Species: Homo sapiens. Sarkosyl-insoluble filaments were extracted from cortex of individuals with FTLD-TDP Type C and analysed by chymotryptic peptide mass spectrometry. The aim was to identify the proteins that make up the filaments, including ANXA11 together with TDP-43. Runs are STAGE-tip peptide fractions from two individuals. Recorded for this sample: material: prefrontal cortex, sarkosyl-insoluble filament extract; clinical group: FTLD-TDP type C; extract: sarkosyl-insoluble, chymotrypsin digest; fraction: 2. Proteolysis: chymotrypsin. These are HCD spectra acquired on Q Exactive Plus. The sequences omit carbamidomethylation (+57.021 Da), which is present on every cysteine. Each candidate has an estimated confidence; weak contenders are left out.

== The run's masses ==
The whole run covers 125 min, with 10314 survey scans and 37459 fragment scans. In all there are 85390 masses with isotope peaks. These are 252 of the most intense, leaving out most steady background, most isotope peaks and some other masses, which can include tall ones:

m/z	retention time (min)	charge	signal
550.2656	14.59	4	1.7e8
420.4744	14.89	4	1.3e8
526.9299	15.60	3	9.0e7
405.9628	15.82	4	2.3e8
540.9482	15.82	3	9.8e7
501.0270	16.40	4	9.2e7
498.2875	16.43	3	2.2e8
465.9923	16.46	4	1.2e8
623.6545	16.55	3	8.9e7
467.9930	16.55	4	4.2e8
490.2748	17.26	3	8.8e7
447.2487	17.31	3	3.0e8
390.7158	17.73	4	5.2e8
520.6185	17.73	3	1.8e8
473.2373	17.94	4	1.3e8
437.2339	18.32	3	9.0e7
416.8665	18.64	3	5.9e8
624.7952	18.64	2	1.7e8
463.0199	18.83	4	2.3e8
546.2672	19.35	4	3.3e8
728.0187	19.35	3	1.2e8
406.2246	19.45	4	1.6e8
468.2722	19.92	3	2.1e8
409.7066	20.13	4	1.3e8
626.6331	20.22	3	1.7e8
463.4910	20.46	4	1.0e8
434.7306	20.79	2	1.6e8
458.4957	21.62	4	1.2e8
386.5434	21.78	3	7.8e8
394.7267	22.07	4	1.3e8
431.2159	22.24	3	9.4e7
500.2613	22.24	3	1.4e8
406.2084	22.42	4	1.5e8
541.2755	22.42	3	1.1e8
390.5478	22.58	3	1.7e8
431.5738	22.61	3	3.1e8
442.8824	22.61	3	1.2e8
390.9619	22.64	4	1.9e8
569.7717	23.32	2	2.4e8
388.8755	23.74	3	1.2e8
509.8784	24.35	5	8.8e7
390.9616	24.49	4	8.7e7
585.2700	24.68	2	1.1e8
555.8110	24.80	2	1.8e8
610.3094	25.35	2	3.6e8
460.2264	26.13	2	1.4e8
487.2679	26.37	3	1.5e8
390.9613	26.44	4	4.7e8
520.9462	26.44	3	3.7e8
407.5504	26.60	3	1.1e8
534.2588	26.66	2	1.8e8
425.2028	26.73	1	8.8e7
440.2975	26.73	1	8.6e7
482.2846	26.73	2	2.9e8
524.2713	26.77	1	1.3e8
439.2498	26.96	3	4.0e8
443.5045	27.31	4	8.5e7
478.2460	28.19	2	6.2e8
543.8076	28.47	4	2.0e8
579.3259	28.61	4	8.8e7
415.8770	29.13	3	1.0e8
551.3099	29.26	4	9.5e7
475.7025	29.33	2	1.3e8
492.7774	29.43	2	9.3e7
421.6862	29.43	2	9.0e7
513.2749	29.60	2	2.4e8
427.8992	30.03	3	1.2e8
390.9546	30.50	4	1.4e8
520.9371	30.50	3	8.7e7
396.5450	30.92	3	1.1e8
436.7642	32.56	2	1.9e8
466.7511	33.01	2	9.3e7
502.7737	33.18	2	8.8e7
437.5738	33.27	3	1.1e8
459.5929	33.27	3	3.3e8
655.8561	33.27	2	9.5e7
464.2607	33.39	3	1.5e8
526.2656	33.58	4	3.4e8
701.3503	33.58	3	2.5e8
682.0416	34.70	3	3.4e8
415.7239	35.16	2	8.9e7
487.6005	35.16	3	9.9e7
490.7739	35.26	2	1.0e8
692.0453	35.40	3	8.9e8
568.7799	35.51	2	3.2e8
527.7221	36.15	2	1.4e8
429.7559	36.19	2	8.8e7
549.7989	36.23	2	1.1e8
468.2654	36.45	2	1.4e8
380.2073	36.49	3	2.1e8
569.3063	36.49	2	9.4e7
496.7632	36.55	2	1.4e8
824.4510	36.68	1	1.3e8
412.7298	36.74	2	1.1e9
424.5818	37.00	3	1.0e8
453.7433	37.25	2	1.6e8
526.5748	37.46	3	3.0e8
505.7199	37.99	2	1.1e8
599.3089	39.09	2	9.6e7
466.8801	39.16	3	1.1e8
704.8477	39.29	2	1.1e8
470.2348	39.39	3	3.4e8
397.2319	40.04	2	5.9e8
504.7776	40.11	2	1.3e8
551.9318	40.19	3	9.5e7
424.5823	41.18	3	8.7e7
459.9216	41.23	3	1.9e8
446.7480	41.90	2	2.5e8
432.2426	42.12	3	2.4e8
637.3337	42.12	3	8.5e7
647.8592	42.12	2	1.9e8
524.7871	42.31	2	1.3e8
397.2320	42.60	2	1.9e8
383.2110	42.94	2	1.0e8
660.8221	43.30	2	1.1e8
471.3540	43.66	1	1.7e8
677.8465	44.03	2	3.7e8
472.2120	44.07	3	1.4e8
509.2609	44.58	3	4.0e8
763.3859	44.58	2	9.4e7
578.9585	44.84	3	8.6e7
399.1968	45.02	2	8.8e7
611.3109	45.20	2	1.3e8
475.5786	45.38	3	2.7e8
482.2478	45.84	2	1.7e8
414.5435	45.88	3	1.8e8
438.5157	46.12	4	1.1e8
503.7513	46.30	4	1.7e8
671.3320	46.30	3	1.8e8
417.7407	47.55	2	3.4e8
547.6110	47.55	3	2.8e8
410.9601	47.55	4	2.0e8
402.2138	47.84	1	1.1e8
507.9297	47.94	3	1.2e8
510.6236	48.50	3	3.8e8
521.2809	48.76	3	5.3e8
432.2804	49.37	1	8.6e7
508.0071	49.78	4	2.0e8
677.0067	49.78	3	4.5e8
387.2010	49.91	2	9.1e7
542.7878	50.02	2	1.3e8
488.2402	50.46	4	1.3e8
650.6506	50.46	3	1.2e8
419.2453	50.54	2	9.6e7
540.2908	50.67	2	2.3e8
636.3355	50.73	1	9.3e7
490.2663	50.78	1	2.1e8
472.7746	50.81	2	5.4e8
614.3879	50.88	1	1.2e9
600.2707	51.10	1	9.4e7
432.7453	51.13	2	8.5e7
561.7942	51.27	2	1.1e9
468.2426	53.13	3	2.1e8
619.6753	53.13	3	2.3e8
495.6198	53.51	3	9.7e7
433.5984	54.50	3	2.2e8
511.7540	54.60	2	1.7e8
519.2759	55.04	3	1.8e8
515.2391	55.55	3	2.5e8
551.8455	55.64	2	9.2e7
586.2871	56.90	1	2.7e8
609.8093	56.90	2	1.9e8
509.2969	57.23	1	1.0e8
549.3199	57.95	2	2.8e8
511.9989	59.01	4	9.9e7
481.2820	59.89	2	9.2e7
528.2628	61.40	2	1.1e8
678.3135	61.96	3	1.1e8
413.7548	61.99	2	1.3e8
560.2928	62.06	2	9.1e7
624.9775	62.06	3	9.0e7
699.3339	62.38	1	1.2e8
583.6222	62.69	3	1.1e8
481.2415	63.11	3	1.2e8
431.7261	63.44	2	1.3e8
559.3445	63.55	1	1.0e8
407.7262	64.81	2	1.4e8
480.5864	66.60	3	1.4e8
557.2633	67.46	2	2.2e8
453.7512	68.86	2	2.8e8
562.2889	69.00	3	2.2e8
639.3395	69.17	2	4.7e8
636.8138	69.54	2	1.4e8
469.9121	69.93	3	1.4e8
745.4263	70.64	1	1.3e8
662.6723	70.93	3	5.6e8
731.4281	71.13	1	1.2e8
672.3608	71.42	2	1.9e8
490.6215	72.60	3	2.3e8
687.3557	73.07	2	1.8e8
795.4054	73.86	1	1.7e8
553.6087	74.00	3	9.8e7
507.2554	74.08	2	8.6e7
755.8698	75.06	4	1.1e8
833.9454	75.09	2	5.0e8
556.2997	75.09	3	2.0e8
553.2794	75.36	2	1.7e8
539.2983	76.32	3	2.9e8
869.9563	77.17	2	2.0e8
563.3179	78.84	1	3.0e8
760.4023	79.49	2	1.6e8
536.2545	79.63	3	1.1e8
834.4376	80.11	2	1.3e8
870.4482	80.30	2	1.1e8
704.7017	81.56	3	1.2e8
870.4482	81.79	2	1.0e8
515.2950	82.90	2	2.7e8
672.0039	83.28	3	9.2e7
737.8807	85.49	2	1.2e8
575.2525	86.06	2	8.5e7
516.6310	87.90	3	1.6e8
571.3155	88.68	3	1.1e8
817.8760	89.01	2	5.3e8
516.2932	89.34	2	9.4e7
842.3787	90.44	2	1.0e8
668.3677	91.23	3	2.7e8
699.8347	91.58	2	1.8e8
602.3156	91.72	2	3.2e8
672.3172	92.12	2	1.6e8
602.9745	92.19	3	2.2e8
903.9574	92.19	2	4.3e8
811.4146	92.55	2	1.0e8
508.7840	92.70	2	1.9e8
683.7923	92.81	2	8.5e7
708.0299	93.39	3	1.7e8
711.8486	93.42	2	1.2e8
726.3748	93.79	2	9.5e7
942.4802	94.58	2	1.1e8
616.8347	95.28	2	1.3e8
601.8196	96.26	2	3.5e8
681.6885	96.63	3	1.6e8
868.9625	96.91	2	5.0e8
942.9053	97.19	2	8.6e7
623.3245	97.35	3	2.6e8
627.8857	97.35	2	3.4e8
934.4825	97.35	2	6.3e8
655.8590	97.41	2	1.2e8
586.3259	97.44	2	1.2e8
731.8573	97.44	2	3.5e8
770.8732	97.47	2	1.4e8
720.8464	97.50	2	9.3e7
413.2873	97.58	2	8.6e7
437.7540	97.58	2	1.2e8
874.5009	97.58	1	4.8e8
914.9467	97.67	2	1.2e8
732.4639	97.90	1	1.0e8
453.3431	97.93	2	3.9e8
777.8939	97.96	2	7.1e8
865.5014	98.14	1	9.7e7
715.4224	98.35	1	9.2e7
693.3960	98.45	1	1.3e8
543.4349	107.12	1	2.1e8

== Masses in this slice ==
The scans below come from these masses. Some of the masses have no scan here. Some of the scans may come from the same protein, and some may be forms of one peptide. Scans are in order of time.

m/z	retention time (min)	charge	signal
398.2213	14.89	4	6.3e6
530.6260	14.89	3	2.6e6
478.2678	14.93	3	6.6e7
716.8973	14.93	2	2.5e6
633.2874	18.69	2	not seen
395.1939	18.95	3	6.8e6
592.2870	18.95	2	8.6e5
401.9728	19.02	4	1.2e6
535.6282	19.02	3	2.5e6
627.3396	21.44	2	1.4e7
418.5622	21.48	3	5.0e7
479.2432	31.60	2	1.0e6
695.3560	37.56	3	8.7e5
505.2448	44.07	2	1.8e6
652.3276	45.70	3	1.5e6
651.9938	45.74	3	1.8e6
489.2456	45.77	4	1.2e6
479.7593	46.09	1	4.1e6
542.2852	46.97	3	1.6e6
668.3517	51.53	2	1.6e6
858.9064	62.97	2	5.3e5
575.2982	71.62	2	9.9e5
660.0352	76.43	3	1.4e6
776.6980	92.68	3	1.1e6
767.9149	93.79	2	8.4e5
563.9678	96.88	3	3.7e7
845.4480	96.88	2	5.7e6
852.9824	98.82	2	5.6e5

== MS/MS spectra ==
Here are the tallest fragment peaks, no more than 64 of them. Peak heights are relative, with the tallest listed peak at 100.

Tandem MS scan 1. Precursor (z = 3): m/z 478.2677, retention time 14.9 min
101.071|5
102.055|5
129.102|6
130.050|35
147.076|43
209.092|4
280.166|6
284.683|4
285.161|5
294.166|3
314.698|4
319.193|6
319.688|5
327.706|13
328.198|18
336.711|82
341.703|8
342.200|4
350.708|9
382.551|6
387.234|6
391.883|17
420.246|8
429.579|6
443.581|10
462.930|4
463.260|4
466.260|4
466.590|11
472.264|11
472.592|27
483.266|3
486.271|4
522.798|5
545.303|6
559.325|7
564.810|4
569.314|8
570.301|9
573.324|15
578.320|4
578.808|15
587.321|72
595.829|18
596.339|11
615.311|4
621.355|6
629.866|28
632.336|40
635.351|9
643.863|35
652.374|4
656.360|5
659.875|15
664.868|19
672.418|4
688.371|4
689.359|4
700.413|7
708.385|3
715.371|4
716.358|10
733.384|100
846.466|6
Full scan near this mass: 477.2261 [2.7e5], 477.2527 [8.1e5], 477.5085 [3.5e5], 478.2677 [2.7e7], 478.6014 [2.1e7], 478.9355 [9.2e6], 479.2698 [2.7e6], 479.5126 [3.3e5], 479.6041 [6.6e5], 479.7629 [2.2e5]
Peak labels:
147.076: y1
545.303: y4
632.336: y5
733.384: y6
846.466: y7
595.829: y10++
659.875: y11++
587.321: b5
294.166: b5++
700.413: b6
350.708: b6++
522.798: b9++
643.863: b11++
130.050: y1-NH3
615.311: y5-NH3
715.371: y6-H2O
716.358: y6-NH3
569.314: b5-H2O
570.301: b5-NH3
285.161: b5-H2O++
341.703: b6-H2O++
578.320: b10-H2O++
578.808: b10-NH3++
635.351: b11-NH3++
672.418: a6
472.264: prec-H2O+++
472.592: prec-NH3+++
101.071: imm Q
102.055: imm E
Best candidate: NKRSTITSREIQ (confident)

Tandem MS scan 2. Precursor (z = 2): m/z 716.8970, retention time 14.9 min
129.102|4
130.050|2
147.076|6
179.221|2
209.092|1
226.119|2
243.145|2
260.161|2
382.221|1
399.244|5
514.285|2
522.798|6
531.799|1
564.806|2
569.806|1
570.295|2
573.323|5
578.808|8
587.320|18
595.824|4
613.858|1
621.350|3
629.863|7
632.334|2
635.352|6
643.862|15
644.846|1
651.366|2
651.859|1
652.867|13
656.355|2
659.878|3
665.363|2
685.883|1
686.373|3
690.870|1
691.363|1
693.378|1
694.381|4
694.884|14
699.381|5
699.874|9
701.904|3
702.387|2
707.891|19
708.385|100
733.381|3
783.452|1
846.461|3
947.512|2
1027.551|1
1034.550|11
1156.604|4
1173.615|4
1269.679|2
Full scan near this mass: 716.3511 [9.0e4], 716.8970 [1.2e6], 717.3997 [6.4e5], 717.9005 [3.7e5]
The same neutral mass as scan 1, in a different charge state and at about the same time. Shared peaks include that scan's b9++, b11++, y1, y5, y6, y7, y10++ and y11++.
Peak labels:
147.076: y1
260.161: y2
632.334: y5
733.381: y6
846.461: y7
947.512: y8
1034.550: y9
595.824: y10++
659.878: y11++
243.145: b2
399.244: b3
587.320: b5
522.798: b9++
1173.615: b10
643.862: b11++
130.050: y1-NH3
651.366: y11-NH3++
226.119: b2-NH3
382.221: b3-NH3
570.295: b5-NH3
783.452: b7-H2O
1027.551: b9-NH3
514.285: b9-NH3++
1156.604: b10-NH3
578.808: b10-NH3++
1269.679: b11-NH3
635.352: b11-NH3++
707.891: prec-H2O++
708.385: prec-NH3++
Best candidate: NKRSTITSREIQ (confident)

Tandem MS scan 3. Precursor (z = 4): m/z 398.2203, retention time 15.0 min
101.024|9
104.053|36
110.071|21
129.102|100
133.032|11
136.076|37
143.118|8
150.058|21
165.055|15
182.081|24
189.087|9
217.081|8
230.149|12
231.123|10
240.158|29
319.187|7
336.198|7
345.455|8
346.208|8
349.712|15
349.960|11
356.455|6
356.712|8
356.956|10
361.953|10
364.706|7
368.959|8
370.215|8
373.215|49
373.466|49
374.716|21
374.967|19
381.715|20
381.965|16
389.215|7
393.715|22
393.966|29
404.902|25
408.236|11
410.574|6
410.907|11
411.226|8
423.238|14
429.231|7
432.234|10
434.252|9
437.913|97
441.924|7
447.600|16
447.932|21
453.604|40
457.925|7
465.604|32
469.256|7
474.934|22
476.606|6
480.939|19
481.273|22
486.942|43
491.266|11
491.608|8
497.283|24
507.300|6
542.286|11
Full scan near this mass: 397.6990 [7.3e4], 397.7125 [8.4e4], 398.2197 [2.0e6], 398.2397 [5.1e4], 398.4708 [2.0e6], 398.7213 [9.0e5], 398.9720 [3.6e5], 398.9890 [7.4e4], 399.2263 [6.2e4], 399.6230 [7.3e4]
Peak labels:
182.081: y1
411.226: y3
434.252: y8++
542.286: y10++
408.236: b4
507.300: b5
346.208: y6-H2O++
319.187: b3-H2O
393.715: prec-H2O++++
393.966: prec-NH3++++
110.071: imm H
136.076: imm Y
Best candidate: AKHAVSEGTKAVTKY (fairly confident)

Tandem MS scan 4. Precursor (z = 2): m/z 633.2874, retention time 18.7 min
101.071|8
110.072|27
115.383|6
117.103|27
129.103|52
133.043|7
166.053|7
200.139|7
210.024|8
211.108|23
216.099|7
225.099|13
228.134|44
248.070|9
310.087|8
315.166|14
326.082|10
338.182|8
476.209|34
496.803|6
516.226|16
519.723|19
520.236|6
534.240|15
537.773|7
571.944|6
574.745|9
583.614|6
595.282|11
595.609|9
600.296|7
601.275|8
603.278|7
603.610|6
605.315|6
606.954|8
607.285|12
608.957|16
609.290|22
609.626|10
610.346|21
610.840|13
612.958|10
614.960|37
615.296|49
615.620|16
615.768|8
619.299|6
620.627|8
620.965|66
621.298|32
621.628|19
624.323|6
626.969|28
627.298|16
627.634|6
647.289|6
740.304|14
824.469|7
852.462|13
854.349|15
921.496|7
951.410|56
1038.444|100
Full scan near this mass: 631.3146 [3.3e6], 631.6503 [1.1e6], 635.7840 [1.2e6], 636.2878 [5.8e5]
Peak labels:
338.182: y2
740.304: y5
854.349: y6
951.410: y7
476.209: y7++
1038.444: y8
519.723: y8++
228.134: b2
315.166: b3
574.745: y9-H2O++
211.108: b2-NH3
534.240: b9-NH3++
200.139: a2
101.071: imm Q
133.043: imm C(cam)
Best candidate: VQSPNCNQRY (confident)

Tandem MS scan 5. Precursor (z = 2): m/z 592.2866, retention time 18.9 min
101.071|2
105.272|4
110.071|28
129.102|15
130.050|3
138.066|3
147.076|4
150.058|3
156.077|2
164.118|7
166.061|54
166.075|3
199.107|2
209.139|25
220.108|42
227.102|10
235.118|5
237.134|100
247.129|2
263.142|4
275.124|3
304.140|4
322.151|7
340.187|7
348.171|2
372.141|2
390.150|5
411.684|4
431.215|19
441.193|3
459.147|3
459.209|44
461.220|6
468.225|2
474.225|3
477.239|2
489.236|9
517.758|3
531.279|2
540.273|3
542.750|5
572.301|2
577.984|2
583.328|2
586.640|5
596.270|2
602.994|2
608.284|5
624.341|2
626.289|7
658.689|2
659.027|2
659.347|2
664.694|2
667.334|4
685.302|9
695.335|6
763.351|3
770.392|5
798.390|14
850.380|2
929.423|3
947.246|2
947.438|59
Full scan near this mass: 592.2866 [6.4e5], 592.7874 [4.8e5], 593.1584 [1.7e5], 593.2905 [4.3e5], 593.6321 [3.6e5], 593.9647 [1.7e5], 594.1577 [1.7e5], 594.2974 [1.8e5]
Peak labels:
150.058: y1
263.142: y2
489.236: y4
626.289: y5
763.351: y6
850.380: y7
947.438: y8
474.225: y8++
542.750: y9++
237.134: b2
695.335: b6
348.171: b6++
461.220: b8++
517.758: b9++
608.284: y5-H2O
929.423: y8-H2O
540.273: b5-H2O
209.139: a2
199.107: int. PE-CO
227.102: int. PE
235.118: int. HP
247.129: int. HH-CO
275.124: int. HH
304.140: int. HPS-H2O
322.151: int. HPS
340.187: int. PEI
459.209: int. HPSH
685.302: int. PSHHPE
110.071: imm H
Best candidate: VHPSHHPEIM (confident)

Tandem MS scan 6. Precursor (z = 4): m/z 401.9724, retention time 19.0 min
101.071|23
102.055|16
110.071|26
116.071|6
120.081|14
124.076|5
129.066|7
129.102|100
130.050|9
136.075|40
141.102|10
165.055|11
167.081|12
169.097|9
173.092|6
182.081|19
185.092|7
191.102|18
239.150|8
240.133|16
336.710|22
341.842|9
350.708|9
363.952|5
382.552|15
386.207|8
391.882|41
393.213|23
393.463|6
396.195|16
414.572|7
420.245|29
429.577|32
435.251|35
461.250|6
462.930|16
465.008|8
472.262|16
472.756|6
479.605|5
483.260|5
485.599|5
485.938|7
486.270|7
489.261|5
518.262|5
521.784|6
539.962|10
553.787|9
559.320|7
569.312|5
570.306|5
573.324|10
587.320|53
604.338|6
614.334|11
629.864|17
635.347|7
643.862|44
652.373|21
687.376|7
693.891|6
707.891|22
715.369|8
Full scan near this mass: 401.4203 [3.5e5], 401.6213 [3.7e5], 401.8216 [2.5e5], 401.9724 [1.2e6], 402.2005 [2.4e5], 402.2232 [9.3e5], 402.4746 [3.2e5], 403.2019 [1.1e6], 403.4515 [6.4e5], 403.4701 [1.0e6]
Relative to scan 1, the neutral mass is about 172.08 Da heavier. The peaks in common include that scan's b5, b6++ and b11++.
Peak labels:
191.102: y2
587.320: b5
350.708: b6++
391.882: b10+++
643.862: b11++
429.577: b11+++
707.891: b12++
472.262: b12+++
173.092: y2-H2O
569.312: b5-H2O
635.347: b11-NH3++
486.270: int. SREI
101.071: imm Q
102.055: imm E
Best candidate: NKRSTITSREIQTA (fairly confident)

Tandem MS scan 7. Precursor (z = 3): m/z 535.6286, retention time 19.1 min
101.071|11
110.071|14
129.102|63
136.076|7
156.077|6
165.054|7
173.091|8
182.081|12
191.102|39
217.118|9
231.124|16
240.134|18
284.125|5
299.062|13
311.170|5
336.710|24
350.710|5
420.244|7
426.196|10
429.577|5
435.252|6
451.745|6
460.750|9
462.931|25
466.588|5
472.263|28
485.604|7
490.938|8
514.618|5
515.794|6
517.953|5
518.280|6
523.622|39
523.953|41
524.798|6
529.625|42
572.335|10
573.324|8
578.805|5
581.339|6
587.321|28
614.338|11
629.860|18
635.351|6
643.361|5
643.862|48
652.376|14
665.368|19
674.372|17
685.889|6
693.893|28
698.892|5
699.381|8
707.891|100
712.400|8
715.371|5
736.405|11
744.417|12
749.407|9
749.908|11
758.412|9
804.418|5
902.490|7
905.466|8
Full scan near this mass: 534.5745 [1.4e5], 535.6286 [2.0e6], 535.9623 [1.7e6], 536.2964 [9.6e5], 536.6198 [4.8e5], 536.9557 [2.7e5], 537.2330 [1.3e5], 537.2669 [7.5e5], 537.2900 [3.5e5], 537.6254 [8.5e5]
The same neutral mass as scan 6, in a different charge state and at about the same time. Shared peaks include scan 6's b5, b6++, b11++, b12++ and y2.
Peak labels:
191.102: y2
804.418: y7
905.466: y8
587.321: b5
350.710: b6++
643.862: b11++
707.891: b12++
758.412: b13++
173.091: y2-H2O
699.381: y6-H2O
578.805: b10-NH3++
635.351: b11-NH3++
698.892: b12-H2O++
749.407: b13-H2O++
749.908: b13-NH3++
529.625: prec-H2O+++
101.071: imm Q
Best candidate: NKRSTITSREIQTA (fairly confident)

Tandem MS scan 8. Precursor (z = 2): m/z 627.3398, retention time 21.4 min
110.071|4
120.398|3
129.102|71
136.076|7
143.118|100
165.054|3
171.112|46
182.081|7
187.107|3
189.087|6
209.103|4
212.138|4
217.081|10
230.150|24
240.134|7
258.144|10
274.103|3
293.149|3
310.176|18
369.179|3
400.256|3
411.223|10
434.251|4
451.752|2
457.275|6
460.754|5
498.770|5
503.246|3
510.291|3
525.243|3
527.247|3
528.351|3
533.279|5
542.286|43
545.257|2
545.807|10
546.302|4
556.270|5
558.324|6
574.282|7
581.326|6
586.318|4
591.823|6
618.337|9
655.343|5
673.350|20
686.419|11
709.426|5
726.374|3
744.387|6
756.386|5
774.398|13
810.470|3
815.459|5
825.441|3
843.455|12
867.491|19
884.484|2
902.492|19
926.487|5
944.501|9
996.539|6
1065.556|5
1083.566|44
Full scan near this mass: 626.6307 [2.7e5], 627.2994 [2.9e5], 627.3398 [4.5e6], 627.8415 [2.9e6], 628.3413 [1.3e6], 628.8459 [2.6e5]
Relative to scan 3, this peptide measures about 336.19 Da lighter. The peaks in common include that scan's y1, y3, y8++ and y10++. Shifted by that mass: that scan's b5 to 171.112 (b2 here).
Peak labels:
182.081: y1
310.176: y2
411.223: y3
510.291: y4
581.326: y5
709.426: y6
810.470: y7
867.491: y8
434.251: y8++
996.539: y9
498.770: y9++
1083.566: y10
542.286: y10++
591.823: y11++
171.112: b2
258.144: b3
545.257: b6
673.350: b7
744.387: b8
843.455: b9
944.501: b10
293.149: y2-NH3
1065.556: y10-H2O
533.279: y10-H2O++
240.134: b3-H2O
369.179: b4-H2O
527.247: b6-H2O
655.343: b7-H2O
726.374: b8-H2O
825.441: b9-H2O
926.487: b10-H2O
143.118: a2
230.150: a3
815.459: a9
618.337: prec-H2O++
187.107: int. VS
189.087: int. SE-CO
217.081: int. SE
274.103: int. SEG
400.256: int. TKAV
136.076: imm Y
Best candidate: AVSEGTKAVTKY (confident)

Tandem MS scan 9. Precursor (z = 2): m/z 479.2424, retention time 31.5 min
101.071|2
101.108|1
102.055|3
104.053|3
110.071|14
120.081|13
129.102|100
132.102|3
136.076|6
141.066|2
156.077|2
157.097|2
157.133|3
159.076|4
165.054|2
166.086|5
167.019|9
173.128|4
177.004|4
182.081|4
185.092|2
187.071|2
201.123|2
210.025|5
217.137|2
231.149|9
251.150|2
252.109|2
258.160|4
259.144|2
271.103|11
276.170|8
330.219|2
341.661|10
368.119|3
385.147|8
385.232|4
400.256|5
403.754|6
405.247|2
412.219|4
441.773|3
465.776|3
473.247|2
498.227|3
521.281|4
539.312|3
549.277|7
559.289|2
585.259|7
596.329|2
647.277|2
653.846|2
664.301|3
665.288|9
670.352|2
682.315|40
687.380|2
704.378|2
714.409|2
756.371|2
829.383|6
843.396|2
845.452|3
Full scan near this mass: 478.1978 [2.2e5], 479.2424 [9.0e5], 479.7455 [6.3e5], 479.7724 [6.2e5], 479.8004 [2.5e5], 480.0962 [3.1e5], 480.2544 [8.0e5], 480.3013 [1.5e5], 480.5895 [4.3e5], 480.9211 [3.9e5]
Peak labels:
271.103: y2
385.147: y3
498.227: y4
585.259: y5
682.315: y6
341.661: y6++
829.383: y7
276.170: b2
687.380: b6
368.119: y3-NH3
664.301: y6-H2O
665.288: y6-NH3
258.160: b2-H2O
259.144: b2-NH3
670.352: b6-NH3
101.108: a1
412.219: int. PSIN
549.277: int. PSINH
110.071: imm H
120.081: imm F
Best candidate: KFPSINHD (confident)

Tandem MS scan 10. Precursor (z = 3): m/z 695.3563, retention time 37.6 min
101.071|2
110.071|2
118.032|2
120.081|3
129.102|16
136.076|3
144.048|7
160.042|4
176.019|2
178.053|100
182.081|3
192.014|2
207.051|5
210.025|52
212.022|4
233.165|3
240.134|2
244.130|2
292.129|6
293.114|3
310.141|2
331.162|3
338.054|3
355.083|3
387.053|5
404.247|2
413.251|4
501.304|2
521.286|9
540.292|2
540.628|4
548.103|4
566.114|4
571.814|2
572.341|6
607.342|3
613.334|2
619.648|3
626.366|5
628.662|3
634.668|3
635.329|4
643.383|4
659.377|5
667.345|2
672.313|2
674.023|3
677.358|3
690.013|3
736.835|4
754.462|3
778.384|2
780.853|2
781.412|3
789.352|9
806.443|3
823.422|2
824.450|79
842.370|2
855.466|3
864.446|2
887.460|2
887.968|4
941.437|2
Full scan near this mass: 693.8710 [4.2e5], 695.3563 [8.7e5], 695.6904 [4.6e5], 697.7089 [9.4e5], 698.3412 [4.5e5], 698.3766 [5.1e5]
Peak labels:
182.081: y1
310.141: y2
842.370: y7
941.437: y8
626.366: b5
754.462: b6
413.251: b7++
571.814: b10++
823.422: b15++
887.460: b16++
292.129: y2-H2O
293.114: y2-NH3
404.247: b7-H2O++
101.071: imm Q
136.076: imm Y
887.968: b16++ isotope
Best candidate: LRENIKASTEVGEM(ox)AKQY as its M+1 isotope (fairly confident)

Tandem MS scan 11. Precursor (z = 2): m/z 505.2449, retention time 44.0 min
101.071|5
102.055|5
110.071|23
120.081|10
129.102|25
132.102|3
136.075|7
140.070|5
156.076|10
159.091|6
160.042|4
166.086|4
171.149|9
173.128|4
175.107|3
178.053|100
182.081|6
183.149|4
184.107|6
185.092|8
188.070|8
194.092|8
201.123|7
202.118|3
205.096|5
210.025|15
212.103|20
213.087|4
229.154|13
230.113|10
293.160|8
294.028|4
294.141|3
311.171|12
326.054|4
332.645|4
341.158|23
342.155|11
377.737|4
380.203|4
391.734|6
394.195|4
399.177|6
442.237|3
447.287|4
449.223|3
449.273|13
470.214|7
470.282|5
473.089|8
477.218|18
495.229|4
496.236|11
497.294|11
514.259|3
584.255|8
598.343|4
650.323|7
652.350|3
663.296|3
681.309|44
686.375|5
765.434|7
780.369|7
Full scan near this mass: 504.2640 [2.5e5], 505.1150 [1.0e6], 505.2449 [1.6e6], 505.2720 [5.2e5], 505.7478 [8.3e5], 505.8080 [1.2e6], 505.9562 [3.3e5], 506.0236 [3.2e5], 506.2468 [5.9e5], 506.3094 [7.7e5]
Peak labels:
205.096: y1
342.155: y2
399.177: y3
470.214: y4
584.255: y5
681.309: y6
341.158: y6++
230.113: b2
332.645: y6-NH3++
212.103: b2-H2O
213.087: b2-NH3
311.171: b3-H2O
650.323: b7-H2O
394.195: b8-H2O++
101.071: a1
202.118: a2
496.236: prec-H2O++
477.218: int. PNAGH
110.071: imm H
159.091: imm W
Best candidate: QTVPNAGHW (confident)

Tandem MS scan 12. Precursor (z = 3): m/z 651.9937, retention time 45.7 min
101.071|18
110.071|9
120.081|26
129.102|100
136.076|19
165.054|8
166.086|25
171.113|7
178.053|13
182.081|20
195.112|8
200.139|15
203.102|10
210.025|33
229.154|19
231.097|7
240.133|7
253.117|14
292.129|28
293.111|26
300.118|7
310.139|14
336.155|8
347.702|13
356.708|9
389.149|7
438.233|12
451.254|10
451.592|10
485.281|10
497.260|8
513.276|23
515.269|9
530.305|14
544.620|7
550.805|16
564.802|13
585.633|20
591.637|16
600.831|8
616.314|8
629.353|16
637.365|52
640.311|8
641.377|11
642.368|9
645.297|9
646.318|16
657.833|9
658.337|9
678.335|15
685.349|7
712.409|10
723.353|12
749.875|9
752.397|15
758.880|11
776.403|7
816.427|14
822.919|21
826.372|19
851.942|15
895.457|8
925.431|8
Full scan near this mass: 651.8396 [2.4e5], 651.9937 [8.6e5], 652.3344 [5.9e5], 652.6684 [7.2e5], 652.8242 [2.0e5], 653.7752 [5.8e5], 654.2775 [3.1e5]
Peak labels:
182.081: y1
310.139: y2
438.233: y3
640.311: y5
826.372: y7
513.276: b4
641.377: b5
712.409: b6
356.708: b6++
515.269: b9++
564.802: b10++
657.833: b12++
723.353: b13++
758.880: b14++
822.919: b15++
292.129: y2-H2O
293.111: y2-NH3
347.702: b6-H2O++
749.875: b14-H2O++
485.281: a4
646.318: prec-NH3+++
389.149: int. GEMA
101.071: imm Q
136.076: imm Y
658.337: b12++ isotope
Best candidate: RENIKASTEVGEMAKQY (confident)

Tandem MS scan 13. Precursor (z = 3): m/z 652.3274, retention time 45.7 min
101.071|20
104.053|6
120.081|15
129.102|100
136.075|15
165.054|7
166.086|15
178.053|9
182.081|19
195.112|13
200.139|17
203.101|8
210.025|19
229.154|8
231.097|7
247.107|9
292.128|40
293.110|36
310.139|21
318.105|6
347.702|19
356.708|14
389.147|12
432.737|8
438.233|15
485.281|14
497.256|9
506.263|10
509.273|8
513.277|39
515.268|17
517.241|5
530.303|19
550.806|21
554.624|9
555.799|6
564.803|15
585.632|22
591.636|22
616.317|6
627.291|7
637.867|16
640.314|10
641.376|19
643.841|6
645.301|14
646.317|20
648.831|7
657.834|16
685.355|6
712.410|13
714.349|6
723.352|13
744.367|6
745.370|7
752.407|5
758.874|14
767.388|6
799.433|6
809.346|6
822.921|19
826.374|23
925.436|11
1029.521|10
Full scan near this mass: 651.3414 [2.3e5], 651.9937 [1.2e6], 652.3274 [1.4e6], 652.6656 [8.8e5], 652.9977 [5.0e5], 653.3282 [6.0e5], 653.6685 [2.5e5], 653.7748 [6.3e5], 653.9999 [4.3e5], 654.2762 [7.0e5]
Peak labels:
182.081: y1
310.139: y2
438.233: y3
509.273: y4
640.314: y5
826.374: y7
925.436: y8
513.277: b4
641.376: b5
712.410: b6
356.708: b6++
799.433: b7
1029.521: b9
515.268: b9++
564.803: b10++
657.834: b12++
723.352: b13++
758.874: b14++
822.921: b15++
292.128: y2-H2O
293.110: y2-NH3
809.346: y7-NH3
347.702: b6-H2O++
506.263: b9-H2O++
555.799: b10-H2O++
648.831: b12-H2O++
714.349: b13-H2O++
485.281: a4
646.317: prec-NH3+++
200.139: int. KA
203.101: int. TE-CO
231.097: int. TE
389.147: int. GEMA
101.071: imm Q
104.053: imm M
136.075: imm Y
Best candidate: RENIKASTEVGEMAKQY as its M+1 isotope (confident)

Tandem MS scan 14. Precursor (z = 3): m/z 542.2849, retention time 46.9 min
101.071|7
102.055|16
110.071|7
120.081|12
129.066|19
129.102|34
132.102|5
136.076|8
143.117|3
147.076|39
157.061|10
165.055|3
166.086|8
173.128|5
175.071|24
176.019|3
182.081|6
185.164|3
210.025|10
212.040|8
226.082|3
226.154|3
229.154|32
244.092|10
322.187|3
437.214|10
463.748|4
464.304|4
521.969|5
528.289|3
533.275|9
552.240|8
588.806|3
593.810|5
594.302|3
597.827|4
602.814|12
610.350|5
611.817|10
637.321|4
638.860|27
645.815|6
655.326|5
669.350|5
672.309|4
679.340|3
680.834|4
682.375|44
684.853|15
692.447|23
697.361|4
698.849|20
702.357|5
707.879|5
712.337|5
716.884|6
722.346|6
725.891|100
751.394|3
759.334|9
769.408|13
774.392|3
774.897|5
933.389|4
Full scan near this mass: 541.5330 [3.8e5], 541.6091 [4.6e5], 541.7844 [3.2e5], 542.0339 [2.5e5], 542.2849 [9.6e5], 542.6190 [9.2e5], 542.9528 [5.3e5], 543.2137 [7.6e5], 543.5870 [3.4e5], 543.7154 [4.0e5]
Peak labels:
132.102: y1
229.154: y2
692.447: y6
610.350: y12++
638.860: y13++
682.375: y14++
725.891: y15++
769.408: y16++
175.071: b2
698.849: b15++
716.884: y15-H2O++
157.061: b2-H2O
244.092: b3-H2O
147.076: a2
101.071: int. GA-CO
129.066: int. GA
102.055: imm E
Best candidate: SSSSGGRGGAEPRPLPL (confident)

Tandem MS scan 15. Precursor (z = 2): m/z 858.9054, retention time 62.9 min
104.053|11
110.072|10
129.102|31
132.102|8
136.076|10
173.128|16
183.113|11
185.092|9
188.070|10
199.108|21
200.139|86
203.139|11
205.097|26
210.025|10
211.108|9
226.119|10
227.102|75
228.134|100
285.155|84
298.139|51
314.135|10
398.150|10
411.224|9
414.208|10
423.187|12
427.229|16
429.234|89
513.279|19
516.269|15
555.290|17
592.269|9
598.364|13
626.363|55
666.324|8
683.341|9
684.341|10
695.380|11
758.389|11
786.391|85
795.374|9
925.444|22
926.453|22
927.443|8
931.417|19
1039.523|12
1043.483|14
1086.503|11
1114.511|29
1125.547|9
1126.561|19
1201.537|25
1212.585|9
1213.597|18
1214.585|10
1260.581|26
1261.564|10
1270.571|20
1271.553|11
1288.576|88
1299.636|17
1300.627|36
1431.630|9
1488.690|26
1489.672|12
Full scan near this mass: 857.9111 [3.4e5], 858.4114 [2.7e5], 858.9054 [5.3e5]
Peak labels:
132.102: y1
203.139: y2
429.234: y4
516.269: y5
931.417: y9
414.208: b3
513.279: b4
626.363: b5
786.391: b6
1043.483: b8
1114.511: b9
1201.537: b10
1288.576: b11
411.224: y4-H2O
592.269: b10-H2O++
1270.571: b11-H2O
1271.553: b11-NH3
598.364: a5
1260.581: a11
298.139: int. PEA
314.135: int. SPE
Best candidate: RQEVICPCASSPEAL (confident)

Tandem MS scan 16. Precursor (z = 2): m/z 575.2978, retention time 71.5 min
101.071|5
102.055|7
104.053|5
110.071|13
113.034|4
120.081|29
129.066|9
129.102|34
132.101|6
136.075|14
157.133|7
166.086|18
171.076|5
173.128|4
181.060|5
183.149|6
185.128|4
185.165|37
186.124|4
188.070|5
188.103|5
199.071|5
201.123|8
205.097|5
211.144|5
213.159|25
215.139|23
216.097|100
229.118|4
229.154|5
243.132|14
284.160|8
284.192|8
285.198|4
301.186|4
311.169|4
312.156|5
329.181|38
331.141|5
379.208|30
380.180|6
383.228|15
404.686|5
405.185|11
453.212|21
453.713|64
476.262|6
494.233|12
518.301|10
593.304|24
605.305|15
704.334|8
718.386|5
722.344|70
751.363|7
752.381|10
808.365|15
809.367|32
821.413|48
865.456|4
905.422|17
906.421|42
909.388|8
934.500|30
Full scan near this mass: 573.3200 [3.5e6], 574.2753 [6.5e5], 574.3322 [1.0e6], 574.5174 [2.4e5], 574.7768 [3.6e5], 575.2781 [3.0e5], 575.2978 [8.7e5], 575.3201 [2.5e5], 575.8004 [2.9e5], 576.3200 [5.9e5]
Peak labels:
166.086: y1
379.208: y3
494.233: y4
593.304: y5
722.344: y6
821.413: y7
934.500: y8
216.097: b2
329.181: b3
704.334: y6-H2O
199.071: b2-NH3
311.169: b3-H2O
312.156: b3-NH3
188.103: a2
301.186: a3
185.165: int. LV-CO
201.123: int. VE-CO
213.159: int. LV
229.118: int. VE
102.055: imm E
120.081: imm F
Best candidate: TNLVEVDGRF (confident)

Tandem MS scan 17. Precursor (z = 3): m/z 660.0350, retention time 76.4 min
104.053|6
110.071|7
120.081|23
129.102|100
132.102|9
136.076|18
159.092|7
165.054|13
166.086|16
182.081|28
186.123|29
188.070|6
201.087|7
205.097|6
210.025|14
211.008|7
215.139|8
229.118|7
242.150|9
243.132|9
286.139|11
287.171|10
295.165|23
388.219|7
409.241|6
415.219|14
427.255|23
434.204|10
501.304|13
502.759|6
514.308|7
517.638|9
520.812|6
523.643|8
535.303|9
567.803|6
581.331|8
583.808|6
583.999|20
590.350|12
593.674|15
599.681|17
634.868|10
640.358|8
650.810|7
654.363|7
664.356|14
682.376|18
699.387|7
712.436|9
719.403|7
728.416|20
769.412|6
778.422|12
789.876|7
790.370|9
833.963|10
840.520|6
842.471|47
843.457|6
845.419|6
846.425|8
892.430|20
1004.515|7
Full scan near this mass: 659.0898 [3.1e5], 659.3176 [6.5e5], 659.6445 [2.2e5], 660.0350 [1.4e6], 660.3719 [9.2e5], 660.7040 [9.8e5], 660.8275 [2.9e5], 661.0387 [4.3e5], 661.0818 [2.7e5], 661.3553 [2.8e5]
Peak labels:
182.081: y1
295.165: y2
581.331: y5
682.376: y6
583.999: y15+++
229.118: b2
712.436: b6
535.303: b9++
699.387: b12++
778.422: b14++
842.471: b15++
583.808: b10-NH3++
640.358: b11-NH3++
769.412: b14-H2O++
833.963: b15-NH3++
654.363: prec-NH3+++
287.171: int. TGK
388.219: int. TTGK
136.076: imm Y
Best candidate: LDIRLTKDNNLTTGKIY (confident)

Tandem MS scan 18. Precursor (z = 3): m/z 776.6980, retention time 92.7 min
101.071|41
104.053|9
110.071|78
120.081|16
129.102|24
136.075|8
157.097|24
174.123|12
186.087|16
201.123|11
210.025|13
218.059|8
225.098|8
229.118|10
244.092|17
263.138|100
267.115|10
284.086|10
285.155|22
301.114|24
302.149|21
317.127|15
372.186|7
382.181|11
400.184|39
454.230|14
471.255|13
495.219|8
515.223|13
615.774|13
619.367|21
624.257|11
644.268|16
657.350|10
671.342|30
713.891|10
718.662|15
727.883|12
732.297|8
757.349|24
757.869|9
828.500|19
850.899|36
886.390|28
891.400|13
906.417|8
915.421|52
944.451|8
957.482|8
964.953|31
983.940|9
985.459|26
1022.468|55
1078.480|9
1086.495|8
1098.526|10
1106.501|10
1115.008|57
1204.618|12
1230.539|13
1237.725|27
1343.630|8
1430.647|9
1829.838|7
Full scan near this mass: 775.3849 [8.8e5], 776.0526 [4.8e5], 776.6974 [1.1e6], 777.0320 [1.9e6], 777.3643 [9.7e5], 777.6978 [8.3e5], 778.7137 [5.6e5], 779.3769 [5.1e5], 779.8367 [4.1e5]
Peak labels:
263.138: y2
515.223: y4
644.268: y5
757.349: y6
886.390: y7
985.459: y8
757.869: y12++
850.899: y14++
1829.838: y15
915.421: y15++
1022.468: y17++
1086.495: y18++
1115.008: y19++
157.097: b2
285.155: b3
400.184: b4
1230.539: b11
615.774: b11++
1343.630: b12
964.953: b17++
906.417: y15-H2O++
1106.501: y19-NH3++
129.102: a2
372.186: a4
186.087: int. GQ
201.123: int. VE-CO
229.118: int. VE
244.092: int. QD
301.114: int. GQD
495.219: int. LEDH
101.071: imm Q
104.053: imm M
110.071: imm H
120.081: imm F
Best candidate: VGQDVEGERMEIVELEDHPF (confident)

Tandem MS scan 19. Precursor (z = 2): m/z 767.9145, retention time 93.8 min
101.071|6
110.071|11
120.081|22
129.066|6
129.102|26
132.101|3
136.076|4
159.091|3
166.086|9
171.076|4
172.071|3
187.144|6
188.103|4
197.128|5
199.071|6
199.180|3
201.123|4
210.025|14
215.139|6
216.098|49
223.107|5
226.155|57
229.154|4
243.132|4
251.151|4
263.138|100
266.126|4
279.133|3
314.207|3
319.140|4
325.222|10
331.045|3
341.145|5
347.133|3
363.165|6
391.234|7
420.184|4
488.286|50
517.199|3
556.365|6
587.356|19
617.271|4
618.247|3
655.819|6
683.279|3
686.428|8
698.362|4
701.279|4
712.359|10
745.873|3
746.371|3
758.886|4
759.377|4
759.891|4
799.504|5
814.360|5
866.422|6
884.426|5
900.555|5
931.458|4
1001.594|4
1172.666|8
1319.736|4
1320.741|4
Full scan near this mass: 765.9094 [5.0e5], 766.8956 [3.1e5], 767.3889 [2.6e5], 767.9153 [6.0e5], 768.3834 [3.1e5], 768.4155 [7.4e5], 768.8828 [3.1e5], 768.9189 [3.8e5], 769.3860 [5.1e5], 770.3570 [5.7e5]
Peak labels:
166.086: y1
263.138: y2
391.234: y3
488.286: y4
587.356: y5
686.428: y6
799.504: y7
900.555: y8
1001.594: y9
1172.666: y11
1319.736: y12
216.098: b2
363.165: b3
420.184: b4
199.071: b2-NH3
517.199: b5-NH3
617.271: b6-H2O
618.247: b6-NH3
931.458: b9-NH3
188.103: a2
172.071: int. GN
187.144: int. TI-CO
197.128: int. VP
215.139: int. TI
226.155: int. PK
314.207: int. TIV
319.140: int. NFG
325.222: int. VPK
120.081: imm F
1320.741: y12 isotope
Best candidate: TNFGNTTIVVPKPF (confident)

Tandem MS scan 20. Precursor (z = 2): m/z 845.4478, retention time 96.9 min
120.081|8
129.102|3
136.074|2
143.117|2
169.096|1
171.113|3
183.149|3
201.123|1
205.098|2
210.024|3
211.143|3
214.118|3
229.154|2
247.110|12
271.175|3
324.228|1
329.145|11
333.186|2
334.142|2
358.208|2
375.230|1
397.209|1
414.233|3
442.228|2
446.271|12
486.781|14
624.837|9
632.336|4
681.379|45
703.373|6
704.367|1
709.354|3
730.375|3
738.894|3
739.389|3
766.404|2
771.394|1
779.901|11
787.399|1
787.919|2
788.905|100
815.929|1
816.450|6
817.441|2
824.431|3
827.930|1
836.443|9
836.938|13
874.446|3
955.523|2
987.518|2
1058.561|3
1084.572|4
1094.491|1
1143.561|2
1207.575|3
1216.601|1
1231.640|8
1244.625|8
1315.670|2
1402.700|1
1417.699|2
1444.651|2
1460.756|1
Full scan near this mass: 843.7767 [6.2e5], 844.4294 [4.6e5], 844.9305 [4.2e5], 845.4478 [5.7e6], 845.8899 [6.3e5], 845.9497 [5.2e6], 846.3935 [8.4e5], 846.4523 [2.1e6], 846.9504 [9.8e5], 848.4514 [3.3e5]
Peak labels:
375.230: y3
446.271: y4
632.336: y6
703.373: y7
816.450: y8
486.781: y9++
624.837: y11++
681.379: y12++
738.894: y13++
214.118: b2
329.145: b3
442.228: b4
874.446: b7
987.518: b8
1058.561: b9
1244.625: b11
1315.670: b12
1402.700: b13
779.901: b14++
271.175: y2-NH3
358.208: y3-NH3
955.523: y9-NH3
1084.572: y10-NH3
1231.640: y11-NH3
730.375: y13-NH3++
787.399: y14-NH3++
771.394: b14-NH3++
414.233: a4
836.443: prec-H2O++
836.938: prec-NH3++
120.081: imm F
739.389: y13++ isotope
Best candidate: VNDIFERIAGEASRL (confident)

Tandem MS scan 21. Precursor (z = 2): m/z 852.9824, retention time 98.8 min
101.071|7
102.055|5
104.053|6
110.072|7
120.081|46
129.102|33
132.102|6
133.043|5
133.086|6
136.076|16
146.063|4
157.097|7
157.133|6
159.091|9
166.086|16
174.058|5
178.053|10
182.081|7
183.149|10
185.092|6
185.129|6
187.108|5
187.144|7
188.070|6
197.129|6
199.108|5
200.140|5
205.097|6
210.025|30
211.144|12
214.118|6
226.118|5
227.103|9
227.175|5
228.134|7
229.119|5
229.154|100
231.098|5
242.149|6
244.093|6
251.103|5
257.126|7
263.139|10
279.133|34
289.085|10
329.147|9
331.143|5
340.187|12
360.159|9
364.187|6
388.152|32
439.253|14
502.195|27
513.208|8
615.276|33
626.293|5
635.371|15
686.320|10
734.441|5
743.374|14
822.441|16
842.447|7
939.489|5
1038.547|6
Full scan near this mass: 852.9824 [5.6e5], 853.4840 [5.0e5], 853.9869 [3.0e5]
Peak labels:
132.102: y1
229.154: y2
331.143: b3
743.374: b7
842.447: b8
939.489: b9
1038.547: b10
211.144: y2-H2O
439.253: y4-H2O
626.293: b6-H2O
340.187: int. PIE
635.371: int. PVPIEV
102.055: imm E
133.043: imm C(cam)
Best candidate: GCLLAEVVPVPIEVPL (fairly confident)

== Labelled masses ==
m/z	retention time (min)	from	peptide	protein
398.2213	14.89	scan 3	AKHAVSEGTKAVTKY	H2BC5 (or a close relative)
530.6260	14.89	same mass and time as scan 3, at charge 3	AKHAVSEGTKAVTKY	H2BC5 (or a close relative)
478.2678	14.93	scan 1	NKRSTITSREIQ	H2BC5 (or a close relative)
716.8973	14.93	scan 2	NKRSTITSREIQ	H2BC5 (or a close relative)
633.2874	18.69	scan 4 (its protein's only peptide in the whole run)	VQSPNCNQRY	SMAD2 (or a close relative) (rests on one peptide)
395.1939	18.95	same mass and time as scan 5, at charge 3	VHPSHHPEIM	ABHD11
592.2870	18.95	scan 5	VHPSHHPEIM	ABHD11
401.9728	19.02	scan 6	NKRSTITSREIQTA	H2BC5 (or a close relative)
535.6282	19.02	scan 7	NKRSTITSREIQTA	H2BC5 (or a close relative)
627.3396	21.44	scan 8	AVSEGTKAVTKY	H2BC5 (or a close relative)
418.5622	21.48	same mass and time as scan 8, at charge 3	AVSEGTKAVTKY	H2BC5 (or a close relative)
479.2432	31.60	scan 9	KFPSINHD	CTPS1
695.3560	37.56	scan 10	LRENIKASTEVGEM(ox)AKQY as its M+1 isotope	AK4
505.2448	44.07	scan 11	QTVPNAGHW	ABHD11
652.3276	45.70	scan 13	RENIKASTEVGEMAKQY as its M+1 isotope	AK4
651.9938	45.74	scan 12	RENIKASTEVGEMAKQY	AK4
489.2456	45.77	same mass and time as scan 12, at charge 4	RENIKASTEVGEMAKQY	AK4
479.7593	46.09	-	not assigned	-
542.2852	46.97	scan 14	SSSSGGRGGAEPRPLPL	ABHD11
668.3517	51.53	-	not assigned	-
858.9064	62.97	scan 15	RQEVICPCASSPEAL	DIP2C
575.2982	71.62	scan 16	TNLVEVDGRF	ABHD11
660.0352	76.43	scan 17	LDIRLTKDNNLTTGKIY	CTPS1
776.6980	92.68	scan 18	VGQDVEGERMEIVELEDHPF	CTPS1
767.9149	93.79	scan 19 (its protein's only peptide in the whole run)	TNFGNTTIVVPKPF	DPAGT1 (rests on one peptide)
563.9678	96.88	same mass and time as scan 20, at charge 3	VNDIFERIAGEASRL	H2BC5 (or a close relative)
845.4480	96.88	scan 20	VNDIFERIAGEASRL	H2BC5 (or a close relative)
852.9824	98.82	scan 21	GCLLAEVVPVPIEVPL	DIP2C

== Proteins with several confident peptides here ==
- Scans 1, 2, 3, 6, 7, 8 and 20: 5 peptides of Histone H2B type 1-D (H2BC5, P58876). These scans cover residues 67-81, 85-98 and 108-122 of its 126 residues. Each could also come from a close relative.
- Scans 5, 11, 14 and 16: 4 peptides of sn-1-specific diacylglycerol lipase ABHD11 (ABHD11, Q8NFV4). These scans cover residues 30-46, 212-221, 262-271 and 280-288 of its 306 residues.
- Scans 9, 17 and 18: 3 peptides of CTP synthase 1 (CTPS1, P17812). These scans cover residues 78-94, 500-519 and 584-591 of its 591 residues.
- Scans 10, 12 and 13: 2 peptides of Adenylate kinase 4, mitochondrial (AK4, P27144). These scans cover residues 40-57 of its 223 residues.
- Scans 15 and 21: 2 peptides of Disco-interacting protein 2 homolog C (DIP2C, Q9Y2E4). These scans cover residues 402-417 and 644-658 of its 1556 residues.